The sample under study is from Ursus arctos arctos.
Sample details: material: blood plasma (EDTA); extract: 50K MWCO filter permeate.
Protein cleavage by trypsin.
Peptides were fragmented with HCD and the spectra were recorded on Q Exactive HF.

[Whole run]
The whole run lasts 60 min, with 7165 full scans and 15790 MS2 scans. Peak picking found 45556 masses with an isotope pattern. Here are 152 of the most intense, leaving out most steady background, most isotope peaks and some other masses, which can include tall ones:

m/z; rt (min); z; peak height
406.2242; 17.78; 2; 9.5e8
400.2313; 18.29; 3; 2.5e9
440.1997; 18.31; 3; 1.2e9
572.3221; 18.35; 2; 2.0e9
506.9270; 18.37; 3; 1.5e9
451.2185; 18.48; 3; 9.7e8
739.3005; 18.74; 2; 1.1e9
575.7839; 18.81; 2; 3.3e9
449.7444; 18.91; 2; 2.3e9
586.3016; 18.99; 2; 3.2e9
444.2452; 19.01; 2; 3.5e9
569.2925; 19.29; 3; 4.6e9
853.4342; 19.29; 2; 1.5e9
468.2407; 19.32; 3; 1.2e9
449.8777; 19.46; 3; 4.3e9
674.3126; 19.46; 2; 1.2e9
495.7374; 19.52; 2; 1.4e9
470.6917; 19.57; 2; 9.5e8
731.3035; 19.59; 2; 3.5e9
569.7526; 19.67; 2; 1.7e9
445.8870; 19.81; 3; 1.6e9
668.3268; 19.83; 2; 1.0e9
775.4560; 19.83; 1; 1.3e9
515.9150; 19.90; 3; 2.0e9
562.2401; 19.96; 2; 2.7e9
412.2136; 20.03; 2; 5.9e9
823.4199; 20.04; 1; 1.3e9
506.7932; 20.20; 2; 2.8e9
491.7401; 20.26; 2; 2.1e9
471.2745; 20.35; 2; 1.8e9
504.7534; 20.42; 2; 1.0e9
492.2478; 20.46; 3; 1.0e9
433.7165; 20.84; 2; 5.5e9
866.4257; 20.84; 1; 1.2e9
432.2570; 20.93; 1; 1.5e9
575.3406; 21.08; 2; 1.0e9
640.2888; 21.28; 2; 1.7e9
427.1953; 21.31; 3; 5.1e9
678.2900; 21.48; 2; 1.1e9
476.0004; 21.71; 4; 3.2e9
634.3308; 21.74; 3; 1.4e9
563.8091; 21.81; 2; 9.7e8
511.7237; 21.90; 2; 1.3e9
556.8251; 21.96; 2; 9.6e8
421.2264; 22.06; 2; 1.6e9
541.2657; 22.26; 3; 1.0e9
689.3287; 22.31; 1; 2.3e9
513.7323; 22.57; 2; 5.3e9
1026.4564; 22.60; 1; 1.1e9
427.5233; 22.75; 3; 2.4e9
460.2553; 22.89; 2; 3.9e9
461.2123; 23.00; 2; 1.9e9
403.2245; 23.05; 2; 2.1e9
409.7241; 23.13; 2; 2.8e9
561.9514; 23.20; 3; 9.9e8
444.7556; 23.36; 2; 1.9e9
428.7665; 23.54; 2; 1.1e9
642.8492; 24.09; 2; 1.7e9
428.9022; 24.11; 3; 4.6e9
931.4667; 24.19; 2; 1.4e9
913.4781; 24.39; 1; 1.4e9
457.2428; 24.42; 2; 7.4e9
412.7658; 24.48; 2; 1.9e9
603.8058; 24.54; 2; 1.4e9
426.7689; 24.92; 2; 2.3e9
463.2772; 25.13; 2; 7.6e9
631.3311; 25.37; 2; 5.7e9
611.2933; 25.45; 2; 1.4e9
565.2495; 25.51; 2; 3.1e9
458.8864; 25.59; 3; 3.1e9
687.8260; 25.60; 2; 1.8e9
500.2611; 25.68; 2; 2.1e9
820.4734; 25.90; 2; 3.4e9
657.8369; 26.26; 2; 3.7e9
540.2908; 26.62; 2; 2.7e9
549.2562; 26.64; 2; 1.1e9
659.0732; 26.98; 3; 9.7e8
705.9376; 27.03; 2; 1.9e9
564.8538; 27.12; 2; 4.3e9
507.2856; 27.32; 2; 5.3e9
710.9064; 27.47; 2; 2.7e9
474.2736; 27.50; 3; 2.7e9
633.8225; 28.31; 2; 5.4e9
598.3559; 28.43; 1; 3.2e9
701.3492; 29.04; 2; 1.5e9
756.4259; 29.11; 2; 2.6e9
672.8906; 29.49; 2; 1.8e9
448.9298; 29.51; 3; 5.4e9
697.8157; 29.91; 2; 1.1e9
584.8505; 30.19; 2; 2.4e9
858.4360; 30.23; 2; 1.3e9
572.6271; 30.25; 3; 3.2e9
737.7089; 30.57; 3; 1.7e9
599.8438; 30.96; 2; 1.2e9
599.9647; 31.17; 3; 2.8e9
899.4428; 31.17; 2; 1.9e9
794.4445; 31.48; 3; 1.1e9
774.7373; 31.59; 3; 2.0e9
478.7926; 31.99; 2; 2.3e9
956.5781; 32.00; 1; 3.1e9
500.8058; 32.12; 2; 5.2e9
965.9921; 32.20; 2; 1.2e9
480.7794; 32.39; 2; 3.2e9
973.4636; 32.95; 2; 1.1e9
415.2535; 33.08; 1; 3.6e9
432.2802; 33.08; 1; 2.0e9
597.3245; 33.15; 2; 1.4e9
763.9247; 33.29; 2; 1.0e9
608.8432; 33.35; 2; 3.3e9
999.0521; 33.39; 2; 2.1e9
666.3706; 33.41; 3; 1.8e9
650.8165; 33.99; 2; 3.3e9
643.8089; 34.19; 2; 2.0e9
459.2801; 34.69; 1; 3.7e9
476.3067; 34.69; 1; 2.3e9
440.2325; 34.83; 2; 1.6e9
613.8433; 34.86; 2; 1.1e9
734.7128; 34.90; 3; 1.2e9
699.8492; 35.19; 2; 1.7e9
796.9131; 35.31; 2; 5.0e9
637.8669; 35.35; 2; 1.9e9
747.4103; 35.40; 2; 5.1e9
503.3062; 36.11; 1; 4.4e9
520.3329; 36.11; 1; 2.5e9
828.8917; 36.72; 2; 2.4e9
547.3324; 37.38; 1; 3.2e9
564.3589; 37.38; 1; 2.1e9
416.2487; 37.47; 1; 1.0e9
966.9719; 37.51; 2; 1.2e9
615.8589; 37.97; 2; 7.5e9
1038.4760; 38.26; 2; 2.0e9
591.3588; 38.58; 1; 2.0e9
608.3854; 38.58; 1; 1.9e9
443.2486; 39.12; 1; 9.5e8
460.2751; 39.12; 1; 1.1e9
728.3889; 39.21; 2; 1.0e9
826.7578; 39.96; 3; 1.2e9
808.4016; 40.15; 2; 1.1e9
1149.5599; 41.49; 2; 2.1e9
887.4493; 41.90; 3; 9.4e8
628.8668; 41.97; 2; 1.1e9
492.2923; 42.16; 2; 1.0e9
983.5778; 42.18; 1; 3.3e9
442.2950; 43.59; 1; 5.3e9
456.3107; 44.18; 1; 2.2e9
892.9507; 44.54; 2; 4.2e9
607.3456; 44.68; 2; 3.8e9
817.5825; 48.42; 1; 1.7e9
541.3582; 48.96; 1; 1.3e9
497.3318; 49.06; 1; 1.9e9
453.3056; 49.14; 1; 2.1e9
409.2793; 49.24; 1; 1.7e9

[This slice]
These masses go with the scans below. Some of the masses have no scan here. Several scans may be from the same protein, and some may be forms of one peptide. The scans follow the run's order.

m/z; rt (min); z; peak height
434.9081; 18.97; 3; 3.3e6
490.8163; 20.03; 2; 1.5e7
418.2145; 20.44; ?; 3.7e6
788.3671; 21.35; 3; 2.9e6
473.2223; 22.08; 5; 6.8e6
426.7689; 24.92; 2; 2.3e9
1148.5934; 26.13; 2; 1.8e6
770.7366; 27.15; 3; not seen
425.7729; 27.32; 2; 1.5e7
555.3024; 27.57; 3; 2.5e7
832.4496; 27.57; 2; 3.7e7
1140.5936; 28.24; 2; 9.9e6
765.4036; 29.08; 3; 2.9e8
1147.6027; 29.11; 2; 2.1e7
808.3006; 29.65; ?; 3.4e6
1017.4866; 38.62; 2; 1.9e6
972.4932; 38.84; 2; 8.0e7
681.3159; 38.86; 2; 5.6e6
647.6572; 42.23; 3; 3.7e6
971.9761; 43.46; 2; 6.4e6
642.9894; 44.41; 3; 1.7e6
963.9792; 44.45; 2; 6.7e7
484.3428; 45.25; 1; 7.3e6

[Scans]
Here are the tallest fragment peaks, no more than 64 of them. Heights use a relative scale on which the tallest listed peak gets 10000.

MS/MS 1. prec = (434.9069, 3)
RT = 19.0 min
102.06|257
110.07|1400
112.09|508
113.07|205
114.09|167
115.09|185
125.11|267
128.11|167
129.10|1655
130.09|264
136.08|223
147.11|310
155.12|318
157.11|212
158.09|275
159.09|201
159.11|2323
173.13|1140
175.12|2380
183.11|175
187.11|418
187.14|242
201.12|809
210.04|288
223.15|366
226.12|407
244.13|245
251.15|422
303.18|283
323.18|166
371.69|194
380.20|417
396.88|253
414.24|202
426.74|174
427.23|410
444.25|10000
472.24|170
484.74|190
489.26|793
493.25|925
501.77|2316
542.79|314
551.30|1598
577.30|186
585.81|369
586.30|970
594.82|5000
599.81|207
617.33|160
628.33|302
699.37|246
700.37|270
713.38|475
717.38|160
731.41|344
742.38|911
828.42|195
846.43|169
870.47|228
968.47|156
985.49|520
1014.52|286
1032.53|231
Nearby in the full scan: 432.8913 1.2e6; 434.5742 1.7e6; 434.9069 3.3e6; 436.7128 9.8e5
Candidate peptides:
1) LSVDKNRWQR with an M+1 precursor (prob. 99%)
Peak identities: imm(R-NH3) at 112.09 | y1-H2O at 157.11 | y1-NH3 at 158.09 | imm(W) at 159.09 | int. SV-CO at 159.11 | a2 at 173.13 | y1 at 175.12 | b2-H2O at 183.11 | int. SV at 187.11 | b2 at 201.12 | int. DK at 244.13 | y2 at 303.18 | y4^2 at 323.18 | y5-NH3^2 at 371.69 | y5^2 at 380.20 | y9^3 at 396.88 | y6^2 at 444.25 | y3 at 489.26 | y7-NH3^2 at 493.25 | y7^2 at 501.77 | y8-NH3^2 at 542.79 | y8^2 at 551.30 | y9-H2O^2 at 585.81 | y9-NH3^2 at 586.30 | y9^2 at 594.82 | y4-NH3 at 628.33 | y5-NH3 at 742.38 | y6-NH3 at 870.47 | y7-NH3 at 985.49

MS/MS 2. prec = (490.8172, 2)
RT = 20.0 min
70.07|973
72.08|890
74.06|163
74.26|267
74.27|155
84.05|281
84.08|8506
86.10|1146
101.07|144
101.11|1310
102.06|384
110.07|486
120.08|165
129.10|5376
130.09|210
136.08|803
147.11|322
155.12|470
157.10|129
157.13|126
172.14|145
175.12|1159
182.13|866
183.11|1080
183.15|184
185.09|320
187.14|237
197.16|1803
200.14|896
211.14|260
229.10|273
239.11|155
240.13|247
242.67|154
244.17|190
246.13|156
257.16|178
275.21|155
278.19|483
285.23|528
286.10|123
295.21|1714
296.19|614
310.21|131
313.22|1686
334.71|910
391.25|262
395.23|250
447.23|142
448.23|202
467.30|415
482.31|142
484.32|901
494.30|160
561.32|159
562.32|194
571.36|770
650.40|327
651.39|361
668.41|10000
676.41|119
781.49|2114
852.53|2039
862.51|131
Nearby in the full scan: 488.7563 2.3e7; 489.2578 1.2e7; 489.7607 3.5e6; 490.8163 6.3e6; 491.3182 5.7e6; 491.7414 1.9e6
Candidate peptides:
1) KALPSPIVR (prob. 99%)
Peak identities: imm(P) at 70.07 | imm(V) at 72.08 | imm(K-NH3) at 84.08 | imm(L/I) at 86.10 | a1 at 101.11 | int. PS-CO at 157.10 | a2 at 172.14 | y1 at 175.12 | b2-H2O at 182.13 | b2-NH3 at 183.11 | int. LP-CO at 183.15 | int. PS at 185.09 | b2 at 200.14 | int. LP at 211.14 | y4^2 at 242.67 | y2-NH3 at 257.16 | a3 at 285.23 | b3-H2O at 295.21 | b3-NH3 at 296.19 | int. PIV at 310.21 | b3 at 313.22 | y6^2 at 334.71 | y7^2 at 391.25 | int. LPSP at 395.23 | y4-NH3 at 467.30 | prec-NH3^2 at 482.31 | y4 at 484.32 | int. PSPIV at 494.30 | y5 at 571.36 | y6-H2O at 650.40 | y6-NH3 at 651.39 | y6 at 668.41 | y7 at 781.49 | y8 at 852.53

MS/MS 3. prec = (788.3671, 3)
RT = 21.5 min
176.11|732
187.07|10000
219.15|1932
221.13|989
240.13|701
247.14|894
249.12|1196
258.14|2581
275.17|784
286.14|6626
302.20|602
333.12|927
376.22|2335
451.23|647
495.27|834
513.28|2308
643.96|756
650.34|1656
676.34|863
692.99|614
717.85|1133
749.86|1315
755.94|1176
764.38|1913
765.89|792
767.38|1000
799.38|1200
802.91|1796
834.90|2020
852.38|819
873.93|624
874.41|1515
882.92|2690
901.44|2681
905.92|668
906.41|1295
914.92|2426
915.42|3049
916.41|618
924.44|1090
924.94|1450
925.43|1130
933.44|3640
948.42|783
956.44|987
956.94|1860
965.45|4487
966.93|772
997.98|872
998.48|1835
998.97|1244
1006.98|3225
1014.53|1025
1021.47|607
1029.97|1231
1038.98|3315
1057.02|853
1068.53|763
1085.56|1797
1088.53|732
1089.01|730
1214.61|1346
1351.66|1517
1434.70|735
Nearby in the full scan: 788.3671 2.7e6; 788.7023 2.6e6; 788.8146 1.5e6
Candidate peptides:
1) GEVFTC[Carbamidomethyl]AVM[Oxidation]HEALHNHHTQK with an M+1 precursor (prob. 99%)
Peak identities: b2 at 187.07 | int. VF-CO at 219.15 | int. FT-CO at 221.13 | int. VF at 247.14 | int. FT at 249.12 | a3 at 258.14 | y2 at 275.17 | b3 at 286.14 | int. TC[Carbamidomethyl]A at 333.12 | y3 at 376.22 | y7^2 at 451.23 | y4-H2O at 495.27 | y4 at 513.28 | y5 at 650.34 | y11^2 at 676.34 | y17^3 at 692.99 | y12-CH4SO^2 at 717.85 | y12^2 at 749.86 | y6 at 764.38 | y13^2 at 799.38 | y14-CH4SO^2 at 802.91 | y14^2 at 834.90 | y15-CH4SO^2 at 882.92 | y7 at 901.44 | y15-H2O^2 at 905.92 | y15-NH3^2 at 906.41 | y15^2 at 914.92 | y15^2 isotope at 915.42 | b16-H2O^2 at 916.41 | b16^2 at 925.43 | y16-CH4SO^2 at 933.44 | y16-H2O^2 at 956.44 | y16-NH3^2 at 956.94 | y16^2 at 965.45 | y17-CH4SO^2 at 1006.98 | y8 at 1014.53 | y17-H2O^2 at 1029.97 | y17^2 at 1038.98 | y9-NH3 at 1068.53 | y9 at 1085.56 | y18^2 at 1088.53 | y10 at 1214.61 | y11 at 1351.66 | y12-CH4SO at 1434.70

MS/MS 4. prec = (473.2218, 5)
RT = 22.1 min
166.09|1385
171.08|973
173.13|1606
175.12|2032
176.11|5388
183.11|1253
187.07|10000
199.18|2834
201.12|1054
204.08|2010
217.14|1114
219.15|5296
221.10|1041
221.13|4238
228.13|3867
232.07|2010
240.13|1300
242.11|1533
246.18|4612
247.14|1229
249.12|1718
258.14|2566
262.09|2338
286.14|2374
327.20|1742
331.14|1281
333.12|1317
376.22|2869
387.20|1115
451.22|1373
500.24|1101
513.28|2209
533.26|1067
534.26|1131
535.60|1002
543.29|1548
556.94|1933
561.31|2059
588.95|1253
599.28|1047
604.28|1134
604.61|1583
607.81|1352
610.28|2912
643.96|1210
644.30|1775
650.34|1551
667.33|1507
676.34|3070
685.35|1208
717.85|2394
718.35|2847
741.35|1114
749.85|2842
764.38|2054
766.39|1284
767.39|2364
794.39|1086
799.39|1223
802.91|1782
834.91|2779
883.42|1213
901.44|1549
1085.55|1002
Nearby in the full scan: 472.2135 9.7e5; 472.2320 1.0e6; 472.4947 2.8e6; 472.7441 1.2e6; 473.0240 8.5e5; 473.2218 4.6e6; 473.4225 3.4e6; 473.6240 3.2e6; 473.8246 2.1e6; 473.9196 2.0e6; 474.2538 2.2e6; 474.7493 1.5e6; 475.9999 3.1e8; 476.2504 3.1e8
Candidate peptides:
1) GEVFTC[Carbamidomethyl]AVM[Oxidation]HEALHNHHTQK (prob. 99%)
Peak identities: b2 at 187.07 | int. C[Carbamidomethyl]A-CO at 204.08 | int. VF-CO at 219.15 | int. FT-CO at 221.13 | int. C[Carbamidomethyl]A at 232.07 | int. VF at 247.14 | int. FT at 249.12 | a3 at 258.14 | int. TC[Carbamidomethyl] at 262.09 | b3 at 286.14 | int. C[Carbamidomethyl]AV at 331.14 | int. TC[Carbamidomethyl]A at 333.12 | y3 at 376.22 | y12^3 at 500.24 | y4 at 513.28 | y13^3 at 533.26 | y9^2 at 543.29 | y14^3 at 556.94 | y10^2 at 607.81 | y15^3 at 610.28 | y16^3 at 643.96 | y16^3 isotope at 644.30 | y5 at 650.34 | y11-H2O^2 at 667.33 | y11^2 at 676.34 | y12-CH4SO^2 at 717.85 | y12-NH3^2 at 741.35 | y12^2 at 749.85 | y6 at 764.38 | y13-CH4SO^2 at 767.39 | y13^2 at 799.39 | y14-CH4SO^2 at 802.91 | y14^2 at 834.91 | y7-H2O at 883.42 | y7 at 901.44

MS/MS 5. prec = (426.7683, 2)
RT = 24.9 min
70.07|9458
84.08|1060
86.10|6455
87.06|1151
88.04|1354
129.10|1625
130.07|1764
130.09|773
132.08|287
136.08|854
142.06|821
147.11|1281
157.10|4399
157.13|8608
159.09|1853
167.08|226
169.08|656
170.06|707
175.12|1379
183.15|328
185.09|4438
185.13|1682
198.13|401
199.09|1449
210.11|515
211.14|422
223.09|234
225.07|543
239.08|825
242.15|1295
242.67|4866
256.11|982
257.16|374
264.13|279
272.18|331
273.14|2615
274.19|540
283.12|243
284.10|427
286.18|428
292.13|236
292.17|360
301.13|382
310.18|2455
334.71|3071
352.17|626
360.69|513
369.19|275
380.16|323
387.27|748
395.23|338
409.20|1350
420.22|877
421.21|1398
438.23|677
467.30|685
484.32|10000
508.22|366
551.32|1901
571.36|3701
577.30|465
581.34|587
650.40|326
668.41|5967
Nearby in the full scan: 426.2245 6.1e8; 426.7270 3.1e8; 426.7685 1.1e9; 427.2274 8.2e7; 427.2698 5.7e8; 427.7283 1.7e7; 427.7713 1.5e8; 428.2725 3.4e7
Compared with scan 2, this peptide measures about 128.10 Da lighter. Shared peaks include that scan's y1, y4, y4^2, y5, y6 and y6^2. Shifted by that mass: that scan's b3 to 185.13 (b2 here).
Candidate peptides:
1) ALPSPIVR (prob. 99%)
Peak identities: imm(P) at 70.07 | imm(L/I) at 86.10 | int. PS-CO at 157.10 | a2 at 157.13 | int. PS-H2O at 167.08 | y1 at 175.12 | int. LP-CO at 183.15 | int. PS at 185.09 | b2 at 185.13 | int. LP at 211.14 | y4^2 at 242.67 | y2-NH3 at 257.16 | y2 at 274.19 | y5^2 at 286.18 | y6^2 at 334.71 | y3 at 387.27 | int. LPSP at 395.23 | y4-NH3 at 467.30 | y4 at 484.32 | y5 at 571.36 | y6-H2O at 650.40 | y6 at 668.41

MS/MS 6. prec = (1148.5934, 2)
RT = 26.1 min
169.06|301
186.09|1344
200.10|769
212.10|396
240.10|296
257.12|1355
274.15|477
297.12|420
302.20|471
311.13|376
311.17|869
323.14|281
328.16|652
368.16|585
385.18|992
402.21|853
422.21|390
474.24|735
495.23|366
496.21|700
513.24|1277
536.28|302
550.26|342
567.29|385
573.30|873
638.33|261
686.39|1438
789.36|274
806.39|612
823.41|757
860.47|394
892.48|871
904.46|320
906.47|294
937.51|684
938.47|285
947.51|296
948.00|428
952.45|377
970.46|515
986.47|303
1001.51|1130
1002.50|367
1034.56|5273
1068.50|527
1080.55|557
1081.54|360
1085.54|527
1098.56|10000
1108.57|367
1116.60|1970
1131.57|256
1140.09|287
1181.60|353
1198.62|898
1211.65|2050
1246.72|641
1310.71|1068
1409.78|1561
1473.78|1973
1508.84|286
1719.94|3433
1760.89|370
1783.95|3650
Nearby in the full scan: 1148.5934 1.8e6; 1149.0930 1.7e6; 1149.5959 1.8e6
Candidate peptides:
1) GQAQQPNVYVLPPPRDEM[Oxidation]IK (prob. 99%)
Peak identities: b2-NH3 at 169.06 | b2 at 186.09 | int. QA at 200.10 | int. PN at 212.10 | b3-NH3 at 240.10 | b3 at 257.12 | int. PNV at 311.17 | int. QAQ at 328.16 | b4-NH3 at 368.16 | b4 at 385.18 | int. PNVY at 474.24 | b5-H2O at 495.23 | b5-NH3 at 496.21 | b5 at 513.24 | y4 at 536.28 | int. PNVYV at 573.30 | int. PNVYVL at 686.39 | b8-NH3 at 806.39 | b8 at 823.41 | y15^2 at 892.48 | y7 at 904.46 | y8-CH4SO at 937.51 | y16-H2O^2 at 947.51 | y16-NH3^2 at 948.00 | b9 at 986.47 | y8 at 1001.51 | y9-CH4SO at 1034.56 | y9-H2O at 1080.55 | y9-NH3 at 1081.54 | b10 at 1085.54 | y9 at 1098.56 | prec-CH4SO^2 at 1116.60 | prec-NH3^2 at 1140.09 | b11-NH3 at 1181.60 | b11 at 1198.62 | y10 at 1211.65 | y11-CH4SO at 1246.72 | y11 at 1310.71 | y12-CH4SO at 1409.78 | y12 at 1473.78 | y13-CH4SO at 1508.84 | y15-CH4SO at 1719.94 | y15 at 1783.95

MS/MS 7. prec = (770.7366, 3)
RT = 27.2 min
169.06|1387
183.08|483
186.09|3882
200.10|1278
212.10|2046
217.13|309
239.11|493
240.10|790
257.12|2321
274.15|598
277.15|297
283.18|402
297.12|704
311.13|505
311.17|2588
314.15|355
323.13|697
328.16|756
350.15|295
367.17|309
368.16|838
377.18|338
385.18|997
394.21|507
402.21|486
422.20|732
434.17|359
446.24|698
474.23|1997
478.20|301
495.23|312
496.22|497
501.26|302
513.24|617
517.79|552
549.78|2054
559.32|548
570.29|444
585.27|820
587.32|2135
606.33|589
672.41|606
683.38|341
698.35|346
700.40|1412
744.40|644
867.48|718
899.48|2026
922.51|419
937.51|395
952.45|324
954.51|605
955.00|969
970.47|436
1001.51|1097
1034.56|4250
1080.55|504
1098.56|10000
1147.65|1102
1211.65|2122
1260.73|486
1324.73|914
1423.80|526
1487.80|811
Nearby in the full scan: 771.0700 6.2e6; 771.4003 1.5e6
Candidate peptides: no confident match

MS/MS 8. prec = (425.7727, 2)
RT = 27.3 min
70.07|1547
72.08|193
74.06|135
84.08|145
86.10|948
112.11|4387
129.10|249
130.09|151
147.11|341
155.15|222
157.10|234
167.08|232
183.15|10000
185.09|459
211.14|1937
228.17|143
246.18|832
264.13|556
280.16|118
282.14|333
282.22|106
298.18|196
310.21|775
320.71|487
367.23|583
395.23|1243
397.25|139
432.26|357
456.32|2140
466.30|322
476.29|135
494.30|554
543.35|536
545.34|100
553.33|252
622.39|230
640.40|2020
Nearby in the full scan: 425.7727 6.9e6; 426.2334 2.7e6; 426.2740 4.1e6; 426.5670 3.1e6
Candidate peptides:
1) [Delta:H(2)C(2)]-ALPSPIVK (prob. 90%)
Peak identities: imm(P) at 70.07 | imm(V) at 72.08 | imm(K-NH3) at 84.08 | imm(L/I) at 86.10 | y1-H2O at 129.10 | y1-NH3 at 130.09 | y1 at 147.11 | int. PS-CO at 157.10 | int. PS-H2O at 167.08 | a2 at 183.15 | int. PS at 185.09 | b2 at 211.14 | y2-H2O at 228.17 | y2 at 246.18 | int. PSP-H2O at 264.13 | int. LPS-H2O at 280.16 | int. PSP at 282.14 | int. LPS at 298.18 | int. PIV at 310.21 | y6^2 at 320.71 | a4 at 367.23 | b4 at 395.23 | int. SPIV at 397.25 | y4 at 456.32 | int. PSPIV at 494.30 | y5 at 543.35 | y6-H2O at 622.39 | y6 at 640.40

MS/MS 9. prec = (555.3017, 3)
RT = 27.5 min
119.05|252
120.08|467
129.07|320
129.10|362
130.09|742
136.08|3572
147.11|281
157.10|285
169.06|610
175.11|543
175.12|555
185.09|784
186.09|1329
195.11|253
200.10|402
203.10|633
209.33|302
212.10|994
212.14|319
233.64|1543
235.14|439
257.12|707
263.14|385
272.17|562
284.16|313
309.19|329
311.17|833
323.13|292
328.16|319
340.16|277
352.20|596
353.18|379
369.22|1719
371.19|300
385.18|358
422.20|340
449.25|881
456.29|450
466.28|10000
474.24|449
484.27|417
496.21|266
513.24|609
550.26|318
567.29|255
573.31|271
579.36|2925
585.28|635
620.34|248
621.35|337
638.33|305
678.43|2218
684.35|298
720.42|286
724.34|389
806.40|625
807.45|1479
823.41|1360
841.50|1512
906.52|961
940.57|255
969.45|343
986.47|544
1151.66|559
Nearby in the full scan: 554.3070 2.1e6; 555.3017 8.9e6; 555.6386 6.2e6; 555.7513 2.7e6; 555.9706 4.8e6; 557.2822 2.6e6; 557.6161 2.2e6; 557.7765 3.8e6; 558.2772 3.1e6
Against scan 6, this peptide measures about 632.29 Da lighter. Shared peaks include that scan's b2, b3, b4, b5, b8 and b9. Shifted by that mass: that scan's y7 to 272.17 (y2 here), y8 to 369.22 (y3 here), y9 to 466.28 (y4 here), y10 to 579.36 (y5 here), y11 to 678.43 (y6 here).
Candidate peptides:
1) GQAQQPNVYVLPPPR (prob. 99%)
Peak identities: imm(Y) at 136.08 | b2-NH3 at 169.06 | y1 at 175.12 | b2 at 186.09 | int. PP at 195.11 | int. QA at 200.10 | int. PN at 212.10 | y4^2 at 233.64 | int. VY-CO at 235.14 | b3 at 257.12 | int. VY at 263.14 | y2 at 272.17 | int. PNV at 311.17 | int. QPN at 340.16 | y3-NH3 at 352.20 | y3 at 369.22 | b4 at 385.18 | y4-NH3 at 449.25 | y4 at 466.28 | int. PNVY at 474.24 | b5 at 513.24 | int. PNVYV at 573.31 | y5 at 579.36 | y6 at 678.43 | b7 at 724.34 | b8 at 823.41 | y7 at 841.50 | b9-NH3 at 969.45 | b9 at 986.47 | y10 at 1151.66

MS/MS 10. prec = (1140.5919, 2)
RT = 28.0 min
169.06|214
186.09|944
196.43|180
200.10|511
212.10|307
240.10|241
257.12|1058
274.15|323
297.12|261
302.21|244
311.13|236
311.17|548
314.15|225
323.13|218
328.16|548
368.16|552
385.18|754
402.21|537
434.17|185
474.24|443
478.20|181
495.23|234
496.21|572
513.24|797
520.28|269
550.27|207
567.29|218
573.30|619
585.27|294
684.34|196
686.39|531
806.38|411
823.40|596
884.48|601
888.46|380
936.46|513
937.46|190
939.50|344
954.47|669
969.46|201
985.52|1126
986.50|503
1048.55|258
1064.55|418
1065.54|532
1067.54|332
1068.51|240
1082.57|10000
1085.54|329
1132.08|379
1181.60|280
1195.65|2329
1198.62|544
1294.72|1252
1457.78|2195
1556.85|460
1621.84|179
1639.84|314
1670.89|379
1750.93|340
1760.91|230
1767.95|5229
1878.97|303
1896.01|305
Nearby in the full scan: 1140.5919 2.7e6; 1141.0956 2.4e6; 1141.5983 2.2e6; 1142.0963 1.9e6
Against scan 6, the neutral mass is about 16.00 Da lighter. Shared peaks include scan 6's b2, b3, b4, b5, b8, b10 and b11. Moved by the same mass: scan 6's y4 to 520.28, y7 to 888.46, y8 to 985.52, y9 to 1082.57, y10 to 1195.65.
Candidate peptides:
1) GQAQQPNVYVLPPPRDEMIK (prob. 99%)
Peak identities: b2-NH3 at 169.06 | b2 at 186.09 | int. QA at 200.10 | int. PN at 212.10 | b3-NH3 at 240.10 | b3 at 257.12 | int. PNV at 311.17 | int. QAQ at 328.16 | b4-NH3 at 368.16 | b4 at 385.18 | int. PNVY at 474.24 | b5-H2O at 495.23 | b5-NH3 at 496.21 | b5 at 513.24 | y4 at 520.28 | int. PNVYV at 573.30 | int. PNVYVL at 686.39 | b8-NH3 at 806.38 | b8 at 823.40 | y15^2 at 884.48 | y7 at 888.46 | b17-H2O^2 at 936.46 | y16-H2O^2 at 939.50 | y8 at 985.52 | y9-H2O at 1064.55 | y9-NH3 at 1065.54 | b19^2 at 1067.54 | b10-NH3 at 1068.51 | y9 at 1082.57 | b10 at 1085.54 | prec-NH3^2 at 1132.08 | b11-NH3 at 1181.60 | y10 at 1195.65 | b11 at 1198.62 | y11 at 1294.72 | y12 at 1457.78 | y13 at 1556.85 | y14 at 1670.89 | y15-NH3 at 1750.93 | b16 at 1760.91 | y15 at 1767.95 | y16-NH3 at 1878.97 | y16 at 1896.01

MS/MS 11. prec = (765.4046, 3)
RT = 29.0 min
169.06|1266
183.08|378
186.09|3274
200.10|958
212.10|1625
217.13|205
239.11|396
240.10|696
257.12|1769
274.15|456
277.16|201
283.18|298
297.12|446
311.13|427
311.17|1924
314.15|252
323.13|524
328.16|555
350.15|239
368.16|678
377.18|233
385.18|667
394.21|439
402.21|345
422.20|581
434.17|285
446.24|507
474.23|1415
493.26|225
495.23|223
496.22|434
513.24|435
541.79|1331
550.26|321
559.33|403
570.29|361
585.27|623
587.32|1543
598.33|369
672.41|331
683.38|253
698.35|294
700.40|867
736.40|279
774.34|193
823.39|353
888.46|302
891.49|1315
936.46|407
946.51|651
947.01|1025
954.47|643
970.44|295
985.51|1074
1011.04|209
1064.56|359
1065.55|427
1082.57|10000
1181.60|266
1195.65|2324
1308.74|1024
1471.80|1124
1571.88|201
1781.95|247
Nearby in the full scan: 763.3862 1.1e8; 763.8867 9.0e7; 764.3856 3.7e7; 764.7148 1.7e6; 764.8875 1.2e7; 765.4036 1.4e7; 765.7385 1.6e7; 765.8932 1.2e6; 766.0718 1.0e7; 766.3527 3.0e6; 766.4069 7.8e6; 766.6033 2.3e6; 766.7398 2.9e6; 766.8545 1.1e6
Candidate peptides: no reliable match

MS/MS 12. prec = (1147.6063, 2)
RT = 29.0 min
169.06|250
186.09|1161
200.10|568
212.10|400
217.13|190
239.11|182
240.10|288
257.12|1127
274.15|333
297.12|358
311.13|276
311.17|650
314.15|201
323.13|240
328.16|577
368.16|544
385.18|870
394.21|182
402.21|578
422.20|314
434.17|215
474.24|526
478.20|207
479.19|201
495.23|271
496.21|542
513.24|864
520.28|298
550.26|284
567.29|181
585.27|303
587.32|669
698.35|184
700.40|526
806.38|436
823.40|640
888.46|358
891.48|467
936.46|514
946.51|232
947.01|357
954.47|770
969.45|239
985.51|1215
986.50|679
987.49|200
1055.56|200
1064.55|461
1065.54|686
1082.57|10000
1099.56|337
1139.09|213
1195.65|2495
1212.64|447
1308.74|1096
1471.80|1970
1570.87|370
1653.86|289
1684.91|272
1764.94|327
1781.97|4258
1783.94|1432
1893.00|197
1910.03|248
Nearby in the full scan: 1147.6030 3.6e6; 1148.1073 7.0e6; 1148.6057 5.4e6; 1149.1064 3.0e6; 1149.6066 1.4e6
Candidate peptides: unknown

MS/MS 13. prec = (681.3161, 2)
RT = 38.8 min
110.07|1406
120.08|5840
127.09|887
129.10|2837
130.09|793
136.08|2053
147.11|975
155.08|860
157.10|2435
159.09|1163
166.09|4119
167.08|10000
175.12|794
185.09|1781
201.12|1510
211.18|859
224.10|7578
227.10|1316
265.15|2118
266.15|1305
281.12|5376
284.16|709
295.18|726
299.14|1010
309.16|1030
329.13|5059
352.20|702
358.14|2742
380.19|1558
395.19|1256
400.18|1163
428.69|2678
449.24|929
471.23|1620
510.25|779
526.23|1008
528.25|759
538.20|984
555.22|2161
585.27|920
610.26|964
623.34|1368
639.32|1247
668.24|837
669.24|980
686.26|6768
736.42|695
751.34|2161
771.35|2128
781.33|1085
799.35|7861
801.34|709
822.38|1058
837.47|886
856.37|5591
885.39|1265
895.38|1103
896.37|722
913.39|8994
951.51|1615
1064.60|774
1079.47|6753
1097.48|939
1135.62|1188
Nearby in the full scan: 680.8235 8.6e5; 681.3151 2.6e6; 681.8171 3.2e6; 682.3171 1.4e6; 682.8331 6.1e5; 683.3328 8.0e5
Candidate peptides:
1) C[Carbamidomethyl]PAPEMLGGPSVF (prob. 99%)
Peak identities: imm(F) at 120.08 | int. GP-CO at 127.09 | int. GP at 155.08 | int. PS-CO at 157.10 | y1 at 166.09 | int. PS-H2O at 167.08 | int. PS at 185.09 | int. PE at 227.10 | y2 at 265.15 | int. PAP at 266.15 | int. PSV at 284.16 | int. GGPS at 299.14 | b3 at 329.13 | int. PEM at 358.14 | int. PAPE at 395.19 | y4 at 449.24 | int. PEML at 471.23 | int. PAPEM at 526.23 | b5 at 555.22 | int. PEMLGG at 585.27 | int. PAPEML at 639.32 | b6 at 686.26 | a7 at 771.35 | b7-H2O at 781.33 | b7 at 799.35 | b8 at 856.37 | a9 at 885.39 | b9-H2O at 895.38 | b9 at 913.39 | b11-H2O at 1079.47 | b11 at 1097.48

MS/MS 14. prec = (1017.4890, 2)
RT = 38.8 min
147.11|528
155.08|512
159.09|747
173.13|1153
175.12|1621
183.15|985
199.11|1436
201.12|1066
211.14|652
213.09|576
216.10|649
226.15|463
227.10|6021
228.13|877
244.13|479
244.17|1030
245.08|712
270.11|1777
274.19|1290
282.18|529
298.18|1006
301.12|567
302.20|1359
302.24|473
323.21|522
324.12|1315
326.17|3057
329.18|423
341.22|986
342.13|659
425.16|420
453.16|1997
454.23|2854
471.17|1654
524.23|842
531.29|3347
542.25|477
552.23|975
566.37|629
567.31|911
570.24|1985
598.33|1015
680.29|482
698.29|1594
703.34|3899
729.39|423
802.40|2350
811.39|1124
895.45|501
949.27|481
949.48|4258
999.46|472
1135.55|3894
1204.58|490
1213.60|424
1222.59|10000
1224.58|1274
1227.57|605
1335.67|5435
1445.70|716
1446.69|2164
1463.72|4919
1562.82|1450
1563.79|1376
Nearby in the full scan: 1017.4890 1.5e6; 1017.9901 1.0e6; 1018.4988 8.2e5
Candidate peptides:
1) EDPQ[Deamidated]VQISWFVGDQEVR with an M+1 precursor (prob. 90%)
Peak identities: imm(W) at 159.09 | int. IS-CO at 173.13 | y1 at 175.12 | int. PQ[Deamidated]-CO at 199.11 | int. IS at 201.12 | int. DP at 213.09 | int. PQ[Deamidated] at 227.10 | int. VQ at 228.13 | b2 at 245.08 | y2 at 274.19 | b3-H2O at 324.12 | int. PQ[Deamidated]V at 326.17 | int. QIS at 329.18 | int. VQI at 341.22 | b3 at 342.13 | b4-H2O at 453.16 | int. PQ[Deamidated]VQ at 454.23 | b4 at 471.17 | y4 at 531.29 | a5 at 542.25 | b5-H2O at 552.23 | int. PQ[Deamidated]VQI at 567.31 | b5 at 570.24 | b6-H2O at 680.29 | b6 at 698.29 | y6 at 703.34 | y7 at 802.40 | b7 at 811.39 | y8 at 949.48 | y9 at 1135.55 | y10-H2O at 1204.58 | y10 at 1222.59 | y11 at 1335.67 | y12-H2O at 1445.70 | y12-NH3 at 1446.69 | y12 at 1463.72 | y13 at 1562.82

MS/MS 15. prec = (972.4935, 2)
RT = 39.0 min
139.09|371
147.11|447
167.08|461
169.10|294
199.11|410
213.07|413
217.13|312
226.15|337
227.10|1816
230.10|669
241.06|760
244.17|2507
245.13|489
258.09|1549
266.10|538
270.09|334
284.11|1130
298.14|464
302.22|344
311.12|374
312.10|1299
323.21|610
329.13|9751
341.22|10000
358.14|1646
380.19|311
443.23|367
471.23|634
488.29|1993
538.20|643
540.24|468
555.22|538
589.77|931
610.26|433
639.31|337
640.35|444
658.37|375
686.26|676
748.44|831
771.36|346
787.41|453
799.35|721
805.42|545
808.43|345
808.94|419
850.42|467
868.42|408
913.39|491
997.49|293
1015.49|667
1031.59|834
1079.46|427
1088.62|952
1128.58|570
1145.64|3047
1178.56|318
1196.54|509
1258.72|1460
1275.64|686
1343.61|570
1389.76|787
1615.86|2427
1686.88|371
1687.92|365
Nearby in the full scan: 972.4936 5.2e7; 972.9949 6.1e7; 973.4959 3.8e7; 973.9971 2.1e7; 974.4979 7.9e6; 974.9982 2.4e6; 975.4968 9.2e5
Relative to scan 13, the neutral mass is about 582.35 Da heavier. The two peak together, so the shorter may have broken off the longer in the ion source. Recurring here: scan 13's b3, b5, b6, b7 and b9. Moved by the same mass: that scan's y1 to 748.44 (y6 here), y4 to 1031.59 (y9 here).
Candidate peptides:
1) C[Carbamidomethyl]PAPEMLGGPSVFIFPPK (prob. 99%)
Peak identities: y1 at 147.11 | int. PA at 169.10 | int. PE-CO at 199.11 | int. FP-CO at 217.13 | y2-H2O at 226.15 | int. PE at 227.10 | a2 at 230.10 | y2 at 244.17 | int. FP at 245.13 | b2 at 258.09 | int. APE at 298.14 | b3-H2O at 311.12 | y3-H2O at 323.21 | b3 at 329.13 | y3 at 341.22 | int. PEM at 358.14 | int. PEML at 471.23 | y4 at 488.29 | b5 at 555.22 | int. PAPEML at 639.31 | b6 at 686.26 | y6 at 748.44 | b7 at 799.35 | y15^2 at 808.43 | y15^2 isotope at 808.94 | b9 at 913.39 | y9 at 1031.59 | b11-H2O at 1079.46 | y10 at 1088.62 | y11 at 1145.64 | b12 at 1196.54 | y12 at 1258.72 | b13 at 1343.61 | y13 at 1389.76 | y15 at 1615.86 | y16 at 1686.88

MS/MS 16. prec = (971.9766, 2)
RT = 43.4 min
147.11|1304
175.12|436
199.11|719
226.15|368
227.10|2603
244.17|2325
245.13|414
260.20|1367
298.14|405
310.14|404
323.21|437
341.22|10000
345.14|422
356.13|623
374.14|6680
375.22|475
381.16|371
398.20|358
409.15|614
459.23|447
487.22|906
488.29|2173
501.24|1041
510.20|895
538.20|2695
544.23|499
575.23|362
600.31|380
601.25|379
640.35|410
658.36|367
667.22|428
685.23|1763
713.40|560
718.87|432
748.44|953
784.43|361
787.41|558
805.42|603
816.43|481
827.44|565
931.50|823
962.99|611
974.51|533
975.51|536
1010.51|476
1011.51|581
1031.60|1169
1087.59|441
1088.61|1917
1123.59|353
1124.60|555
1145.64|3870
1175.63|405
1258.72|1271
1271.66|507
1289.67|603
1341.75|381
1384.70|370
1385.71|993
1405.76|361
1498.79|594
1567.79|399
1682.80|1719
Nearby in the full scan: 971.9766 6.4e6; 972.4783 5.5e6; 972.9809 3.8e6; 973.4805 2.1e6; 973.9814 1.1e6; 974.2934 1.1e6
Compared with scan 15, the neutral mass is about 1.03 Da lighter. Recurring here: scan 15's y1, y2, y3, y4, y6, y10, y11 and y12. Moved by the same mass: that scan's b6 to 685.23.
Candidate peptides:
1) C[Pyro-carbamidomethyl]PAPEM[Oxidation]LGGPSVFIFPPK (prob. 70%)
Peak identities: y1 at 147.11 | int. PE-CO at 199.11 | y2-H2O at 226.15 | int. PE at 227.10 | y2 at 244.17 | int. FP at 245.13 | int. APE at 298.14 | y3-H2O at 323.21 | y3 at 341.22 | int. PEM[Oxidation]-H2O at 356.13 | int. PEM[Oxidation] at 374.14 | a4 at 381.16 | b4 at 409.15 | int. PEM[Oxidation]L at 487.22 | y4 at 488.29 | a5 at 510.20 | b5 at 538.20 | b6-H2O at 667.22 | b6 at 685.23 | y6 at 748.44 | y15-CH4SO^2 at 784.43 | y15^2 at 816.43 | y10 at 1088.61 | y11 at 1145.64 | y12 at 1258.72 | y13 at 1405.76

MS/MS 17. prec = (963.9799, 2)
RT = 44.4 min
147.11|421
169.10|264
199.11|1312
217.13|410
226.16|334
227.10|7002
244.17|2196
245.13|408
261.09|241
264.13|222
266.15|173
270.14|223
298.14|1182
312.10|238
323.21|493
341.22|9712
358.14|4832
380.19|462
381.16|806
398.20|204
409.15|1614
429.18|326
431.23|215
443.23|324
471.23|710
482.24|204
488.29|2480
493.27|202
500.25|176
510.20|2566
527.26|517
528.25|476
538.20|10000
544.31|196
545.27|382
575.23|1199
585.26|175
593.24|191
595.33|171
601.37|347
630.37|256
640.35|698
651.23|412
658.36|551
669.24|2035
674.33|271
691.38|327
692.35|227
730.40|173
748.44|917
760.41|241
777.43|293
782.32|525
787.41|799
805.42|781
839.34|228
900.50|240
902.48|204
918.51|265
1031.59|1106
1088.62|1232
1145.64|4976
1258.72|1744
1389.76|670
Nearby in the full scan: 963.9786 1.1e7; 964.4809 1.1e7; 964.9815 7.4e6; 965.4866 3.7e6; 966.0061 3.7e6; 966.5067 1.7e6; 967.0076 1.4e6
Against scan 15, this peptide measures about 17.03 Da lighter. Shared peaks include that scan's y3, y4, y6, y9, y10, y11, y12 and y13. Moved by the same mass: scan 15's b3 to 312.10, b5 to 538.20, b6 to 669.24, b7 to 782.32.
Candidate peptides:
1) C[Pyro-carbamidomethyl]PAPEMLGGPSVFIFPPK (prob. 70%)
Peak identities: y1 at 147.11 | int. PA at 169.10 | int. PE-CO at 199.11 | int. FP-CO at 217.13 | y2-H2O at 226.16 | int. PE at 227.10 | y2 at 244.17 | int. FP at 245.13 | int. EM at 261.09 | int. PAP at 266.15 | int. APE at 298.14 | b3 at 312.10 | y3-H2O at 323.21 | y3 at 341.22 | int. PEM at 358.14 | a4 at 381.16 | b4 at 409.15 | int. APEM at 429.18 | int. PSVF at 431.23 | int. PEML at 471.23 | y4 at 488.29 | a5 at 510.20 | int. PEMLG at 528.25 | b5 at 538.20 | int. PSVFI at 544.31 | y5 at 601.37 | b6-H2O at 651.23 | b6 at 669.24 | int. PSVFIF at 691.38 | y6 at 748.44 | b7 at 782.32 | b8 at 839.34 | y9 at 1031.59 | y10 at 1088.62 | y11 at 1145.64 | y12 at 1258.72 | y13 at 1389.76

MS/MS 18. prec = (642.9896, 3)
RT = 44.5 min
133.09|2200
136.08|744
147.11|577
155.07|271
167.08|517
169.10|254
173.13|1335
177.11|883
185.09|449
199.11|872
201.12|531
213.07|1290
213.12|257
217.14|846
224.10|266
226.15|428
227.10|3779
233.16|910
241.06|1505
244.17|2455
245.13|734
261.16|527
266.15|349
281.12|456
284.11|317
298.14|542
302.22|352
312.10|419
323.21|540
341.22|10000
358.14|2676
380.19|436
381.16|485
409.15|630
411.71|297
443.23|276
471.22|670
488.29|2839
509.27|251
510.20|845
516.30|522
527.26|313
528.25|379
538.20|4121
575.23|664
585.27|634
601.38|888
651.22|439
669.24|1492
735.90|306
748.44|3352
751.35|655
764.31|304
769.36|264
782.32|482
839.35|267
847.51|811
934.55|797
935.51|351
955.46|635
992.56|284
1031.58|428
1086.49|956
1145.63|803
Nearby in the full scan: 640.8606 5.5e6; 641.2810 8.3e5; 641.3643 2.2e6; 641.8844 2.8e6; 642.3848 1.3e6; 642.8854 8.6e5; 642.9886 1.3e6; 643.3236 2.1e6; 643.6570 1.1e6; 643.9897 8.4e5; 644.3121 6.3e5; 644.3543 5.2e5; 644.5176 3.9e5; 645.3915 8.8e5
Compared with scan 15, the neutral mass is about 17.03 Da lighter. The peaks in common include that scan's y1, y2, y3, y4, y6, y9 and y11. Moved by the same mass: that scan's b2 to 241.06, b3 to 312.10, b5 to 538.20, b6 to 669.24, b7 to 782.32.
Candidate peptides:
1) C[Pyro-carbamidomethyl]PAPEMLGGPSVFIFPPK (prob. 75%)
Peak identities: y1 at 147.11 | int. PS-H2O at 167.08 | int. PA at 169.10 | int. PS at 185.09 | int. PE-CO at 199.11 | a2 at 213.07 | int. FP-CO at 217.14 | y2-H2O at 226.15 | int. PE at 227.10 | int. FI-CO at 233.16 | b2 at 241.06 | y2 at 244.17 | int. FP at 245.13 | int. FI at 261.16 | int. PAP at 266.15 | a3 at 284.11 | int. APE at 298.14 | b3 at 312.10 | y3-H2O at 323.21 | y3 at 341.22 | int. PEM at 358.14 | b4 at 409.15 | int. PEML at 471.22 | y4 at 488.29 | a5 at 510.20 | y9^2 at 516.30 | int. PEMLG at 528.25 | b5 at 538.20 | int. PEMLGG at 585.27 | y5 at 601.38 | b6-H2O at 651.22 | b6 at 669.24 | y6 at 748.44 | b7-H2O at 764.31 | b7 at 782.32 | b8 at 839.35 | y7 at 847.51 | y8 at 934.55 | y9 at 1031.58 | y11 at 1145.63

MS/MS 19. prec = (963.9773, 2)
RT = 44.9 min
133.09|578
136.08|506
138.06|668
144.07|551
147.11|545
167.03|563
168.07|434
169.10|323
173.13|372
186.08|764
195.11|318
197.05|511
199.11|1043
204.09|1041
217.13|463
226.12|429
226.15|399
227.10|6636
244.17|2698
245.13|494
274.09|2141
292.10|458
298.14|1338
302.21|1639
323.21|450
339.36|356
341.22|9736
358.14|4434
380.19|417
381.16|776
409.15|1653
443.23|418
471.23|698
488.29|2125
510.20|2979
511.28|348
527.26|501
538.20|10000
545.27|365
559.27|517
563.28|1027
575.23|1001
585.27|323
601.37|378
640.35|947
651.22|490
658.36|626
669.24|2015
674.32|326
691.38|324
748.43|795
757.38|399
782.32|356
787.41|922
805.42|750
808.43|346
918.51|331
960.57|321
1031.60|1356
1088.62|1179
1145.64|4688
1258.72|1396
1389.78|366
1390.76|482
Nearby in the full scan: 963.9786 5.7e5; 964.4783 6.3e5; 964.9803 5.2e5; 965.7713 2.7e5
Compared with scan 15, this peptide measures about 17.03 Da lighter. The peaks in common include scan 15's y3, y4, y9, y10, y11, y12, y13 and y15^2. Shifted by that mass: scan 15's b5 to 538.20, b6 to 669.24, b7 to 782.32.
Candidate peptides:
1) C[Pyro-carbamidomethyl]PAPEMLGGPSVFIFPPK (prob. 70%)
Peak identities: y1 at 147.11 | int. PA at 169.10 | int. PP at 195.11 | int. PE-CO at 199.11 | int. FP-CO at 217.13 | y2-H2O at 226.15 | int. PE at 227.10 | y2 at 244.17 | int. FP at 245.13 | int. APE at 298.14 | y3-H2O at 323.21 | y3 at 341.22 | int. PEM at 358.14 | a4 at 381.16 | b4 at 409.15 | int. PEML at 471.23 | y4 at 488.29 | a5 at 510.20 | b5 at 538.20 | int. PEMLGG at 585.27 | y5 at 601.37 | b6-H2O at 651.22 | b6 at 669.24 | int. PSVFIF at 691.38 | b7 at 782.32 | y15^2 at 808.43 | y9 at 1031.60 | y10 at 1088.62 | y11 at 1145.64 | y12 at 1258.72 | y13 at 1389.78

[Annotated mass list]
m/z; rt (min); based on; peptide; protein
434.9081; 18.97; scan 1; LSVDKNRWQR with an M+1 precursor; Ig-like domain-containing protein (A0A452RR23)
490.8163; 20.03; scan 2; KALPSPIVR; Ig-like domain-containing protein (A0A452RR23)
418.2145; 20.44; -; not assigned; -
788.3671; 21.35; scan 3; GEVFTC[Carbamidomethyl]AVM[Oxidation]HEALHNHHTQK with an M+1 precursor; Ig-like domain-containing protein (A0A452RR23)
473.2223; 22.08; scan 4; GEVFTC[Carbamidomethyl]AVM[Oxidation]HEALHNHHTQK; Ig-like domain-containing protein (A0A452RR23)
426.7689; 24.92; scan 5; ALPSPIVR; Ig-like domain-containing protein (A0A452RR23)
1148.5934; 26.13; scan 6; GQAQQPNVYVLPPPRDEM[Oxidation]IK; Ig-like domain-containing protein (A0A452RR23)
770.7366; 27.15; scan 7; not assigned; -
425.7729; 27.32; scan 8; [Delta:H(2)C(2)]-ALPSPIVK; a variant or close relative of Ig-like domain-containing protein (A0A452RR23)
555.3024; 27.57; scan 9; GQAQQPNVYVLPPPR; Ig-like domain-containing protein (A0A452RR23)
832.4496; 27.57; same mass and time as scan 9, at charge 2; GQAQQPNVYVLPPPR; Ig-like domain-containing protein (A0A452RR23)
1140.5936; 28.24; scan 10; GQAQQPNVYVLPPPRDEMIK; Ig-like domain-containing protein (A0A452RR23)
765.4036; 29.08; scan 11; not assigned; -
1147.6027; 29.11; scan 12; not assigned; -
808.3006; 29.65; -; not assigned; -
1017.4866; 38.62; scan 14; EDPQ[Deamidated]VQISWFVGDQEVR with an M+1 precursor; a variant or close relative of Ig-like domain-containing protein (A0A452RR23)
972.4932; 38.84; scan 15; C[Carbamidomethyl]PAPEMLGGPSVFIFPPK; Ig-like domain-containing protein (A0A452RR23)
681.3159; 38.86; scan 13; C[Carbamidomethyl]PAPEMLGGPSVF; Ig-like domain-containing protein (A0A452RR23)
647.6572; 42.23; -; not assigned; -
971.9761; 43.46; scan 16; C[Pyro-carbamidomethyl]PAPEM[Oxidation]LGGPSVFIFPPK (uncertain); Ig-like domain-containing protein (A0A452RR23), if the peptide is right
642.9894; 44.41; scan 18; C[Pyro-carbamidomethyl]PAPEMLGGPSVFIFPPK (uncertain); Ig-like domain-containing protein (A0A452RR23), if the peptide is right
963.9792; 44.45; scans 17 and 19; C[Pyro-carbamidomethyl]PAPEMLGGPSVFIFPPK (uncertain); Ig-like domain-containing protein (A0A452RR23), if the peptide is right
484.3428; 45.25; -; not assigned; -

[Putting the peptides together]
- Scans 1, 2, 3, 4, 5, 6, 8, 9, 10, 13, 14 and 15: 10 peptides of Ig-like domain-containing protein (A0A452RR23, Ursus americanus) or of its close relatives. Scans 16, 17, 18 and 19 may belong here too.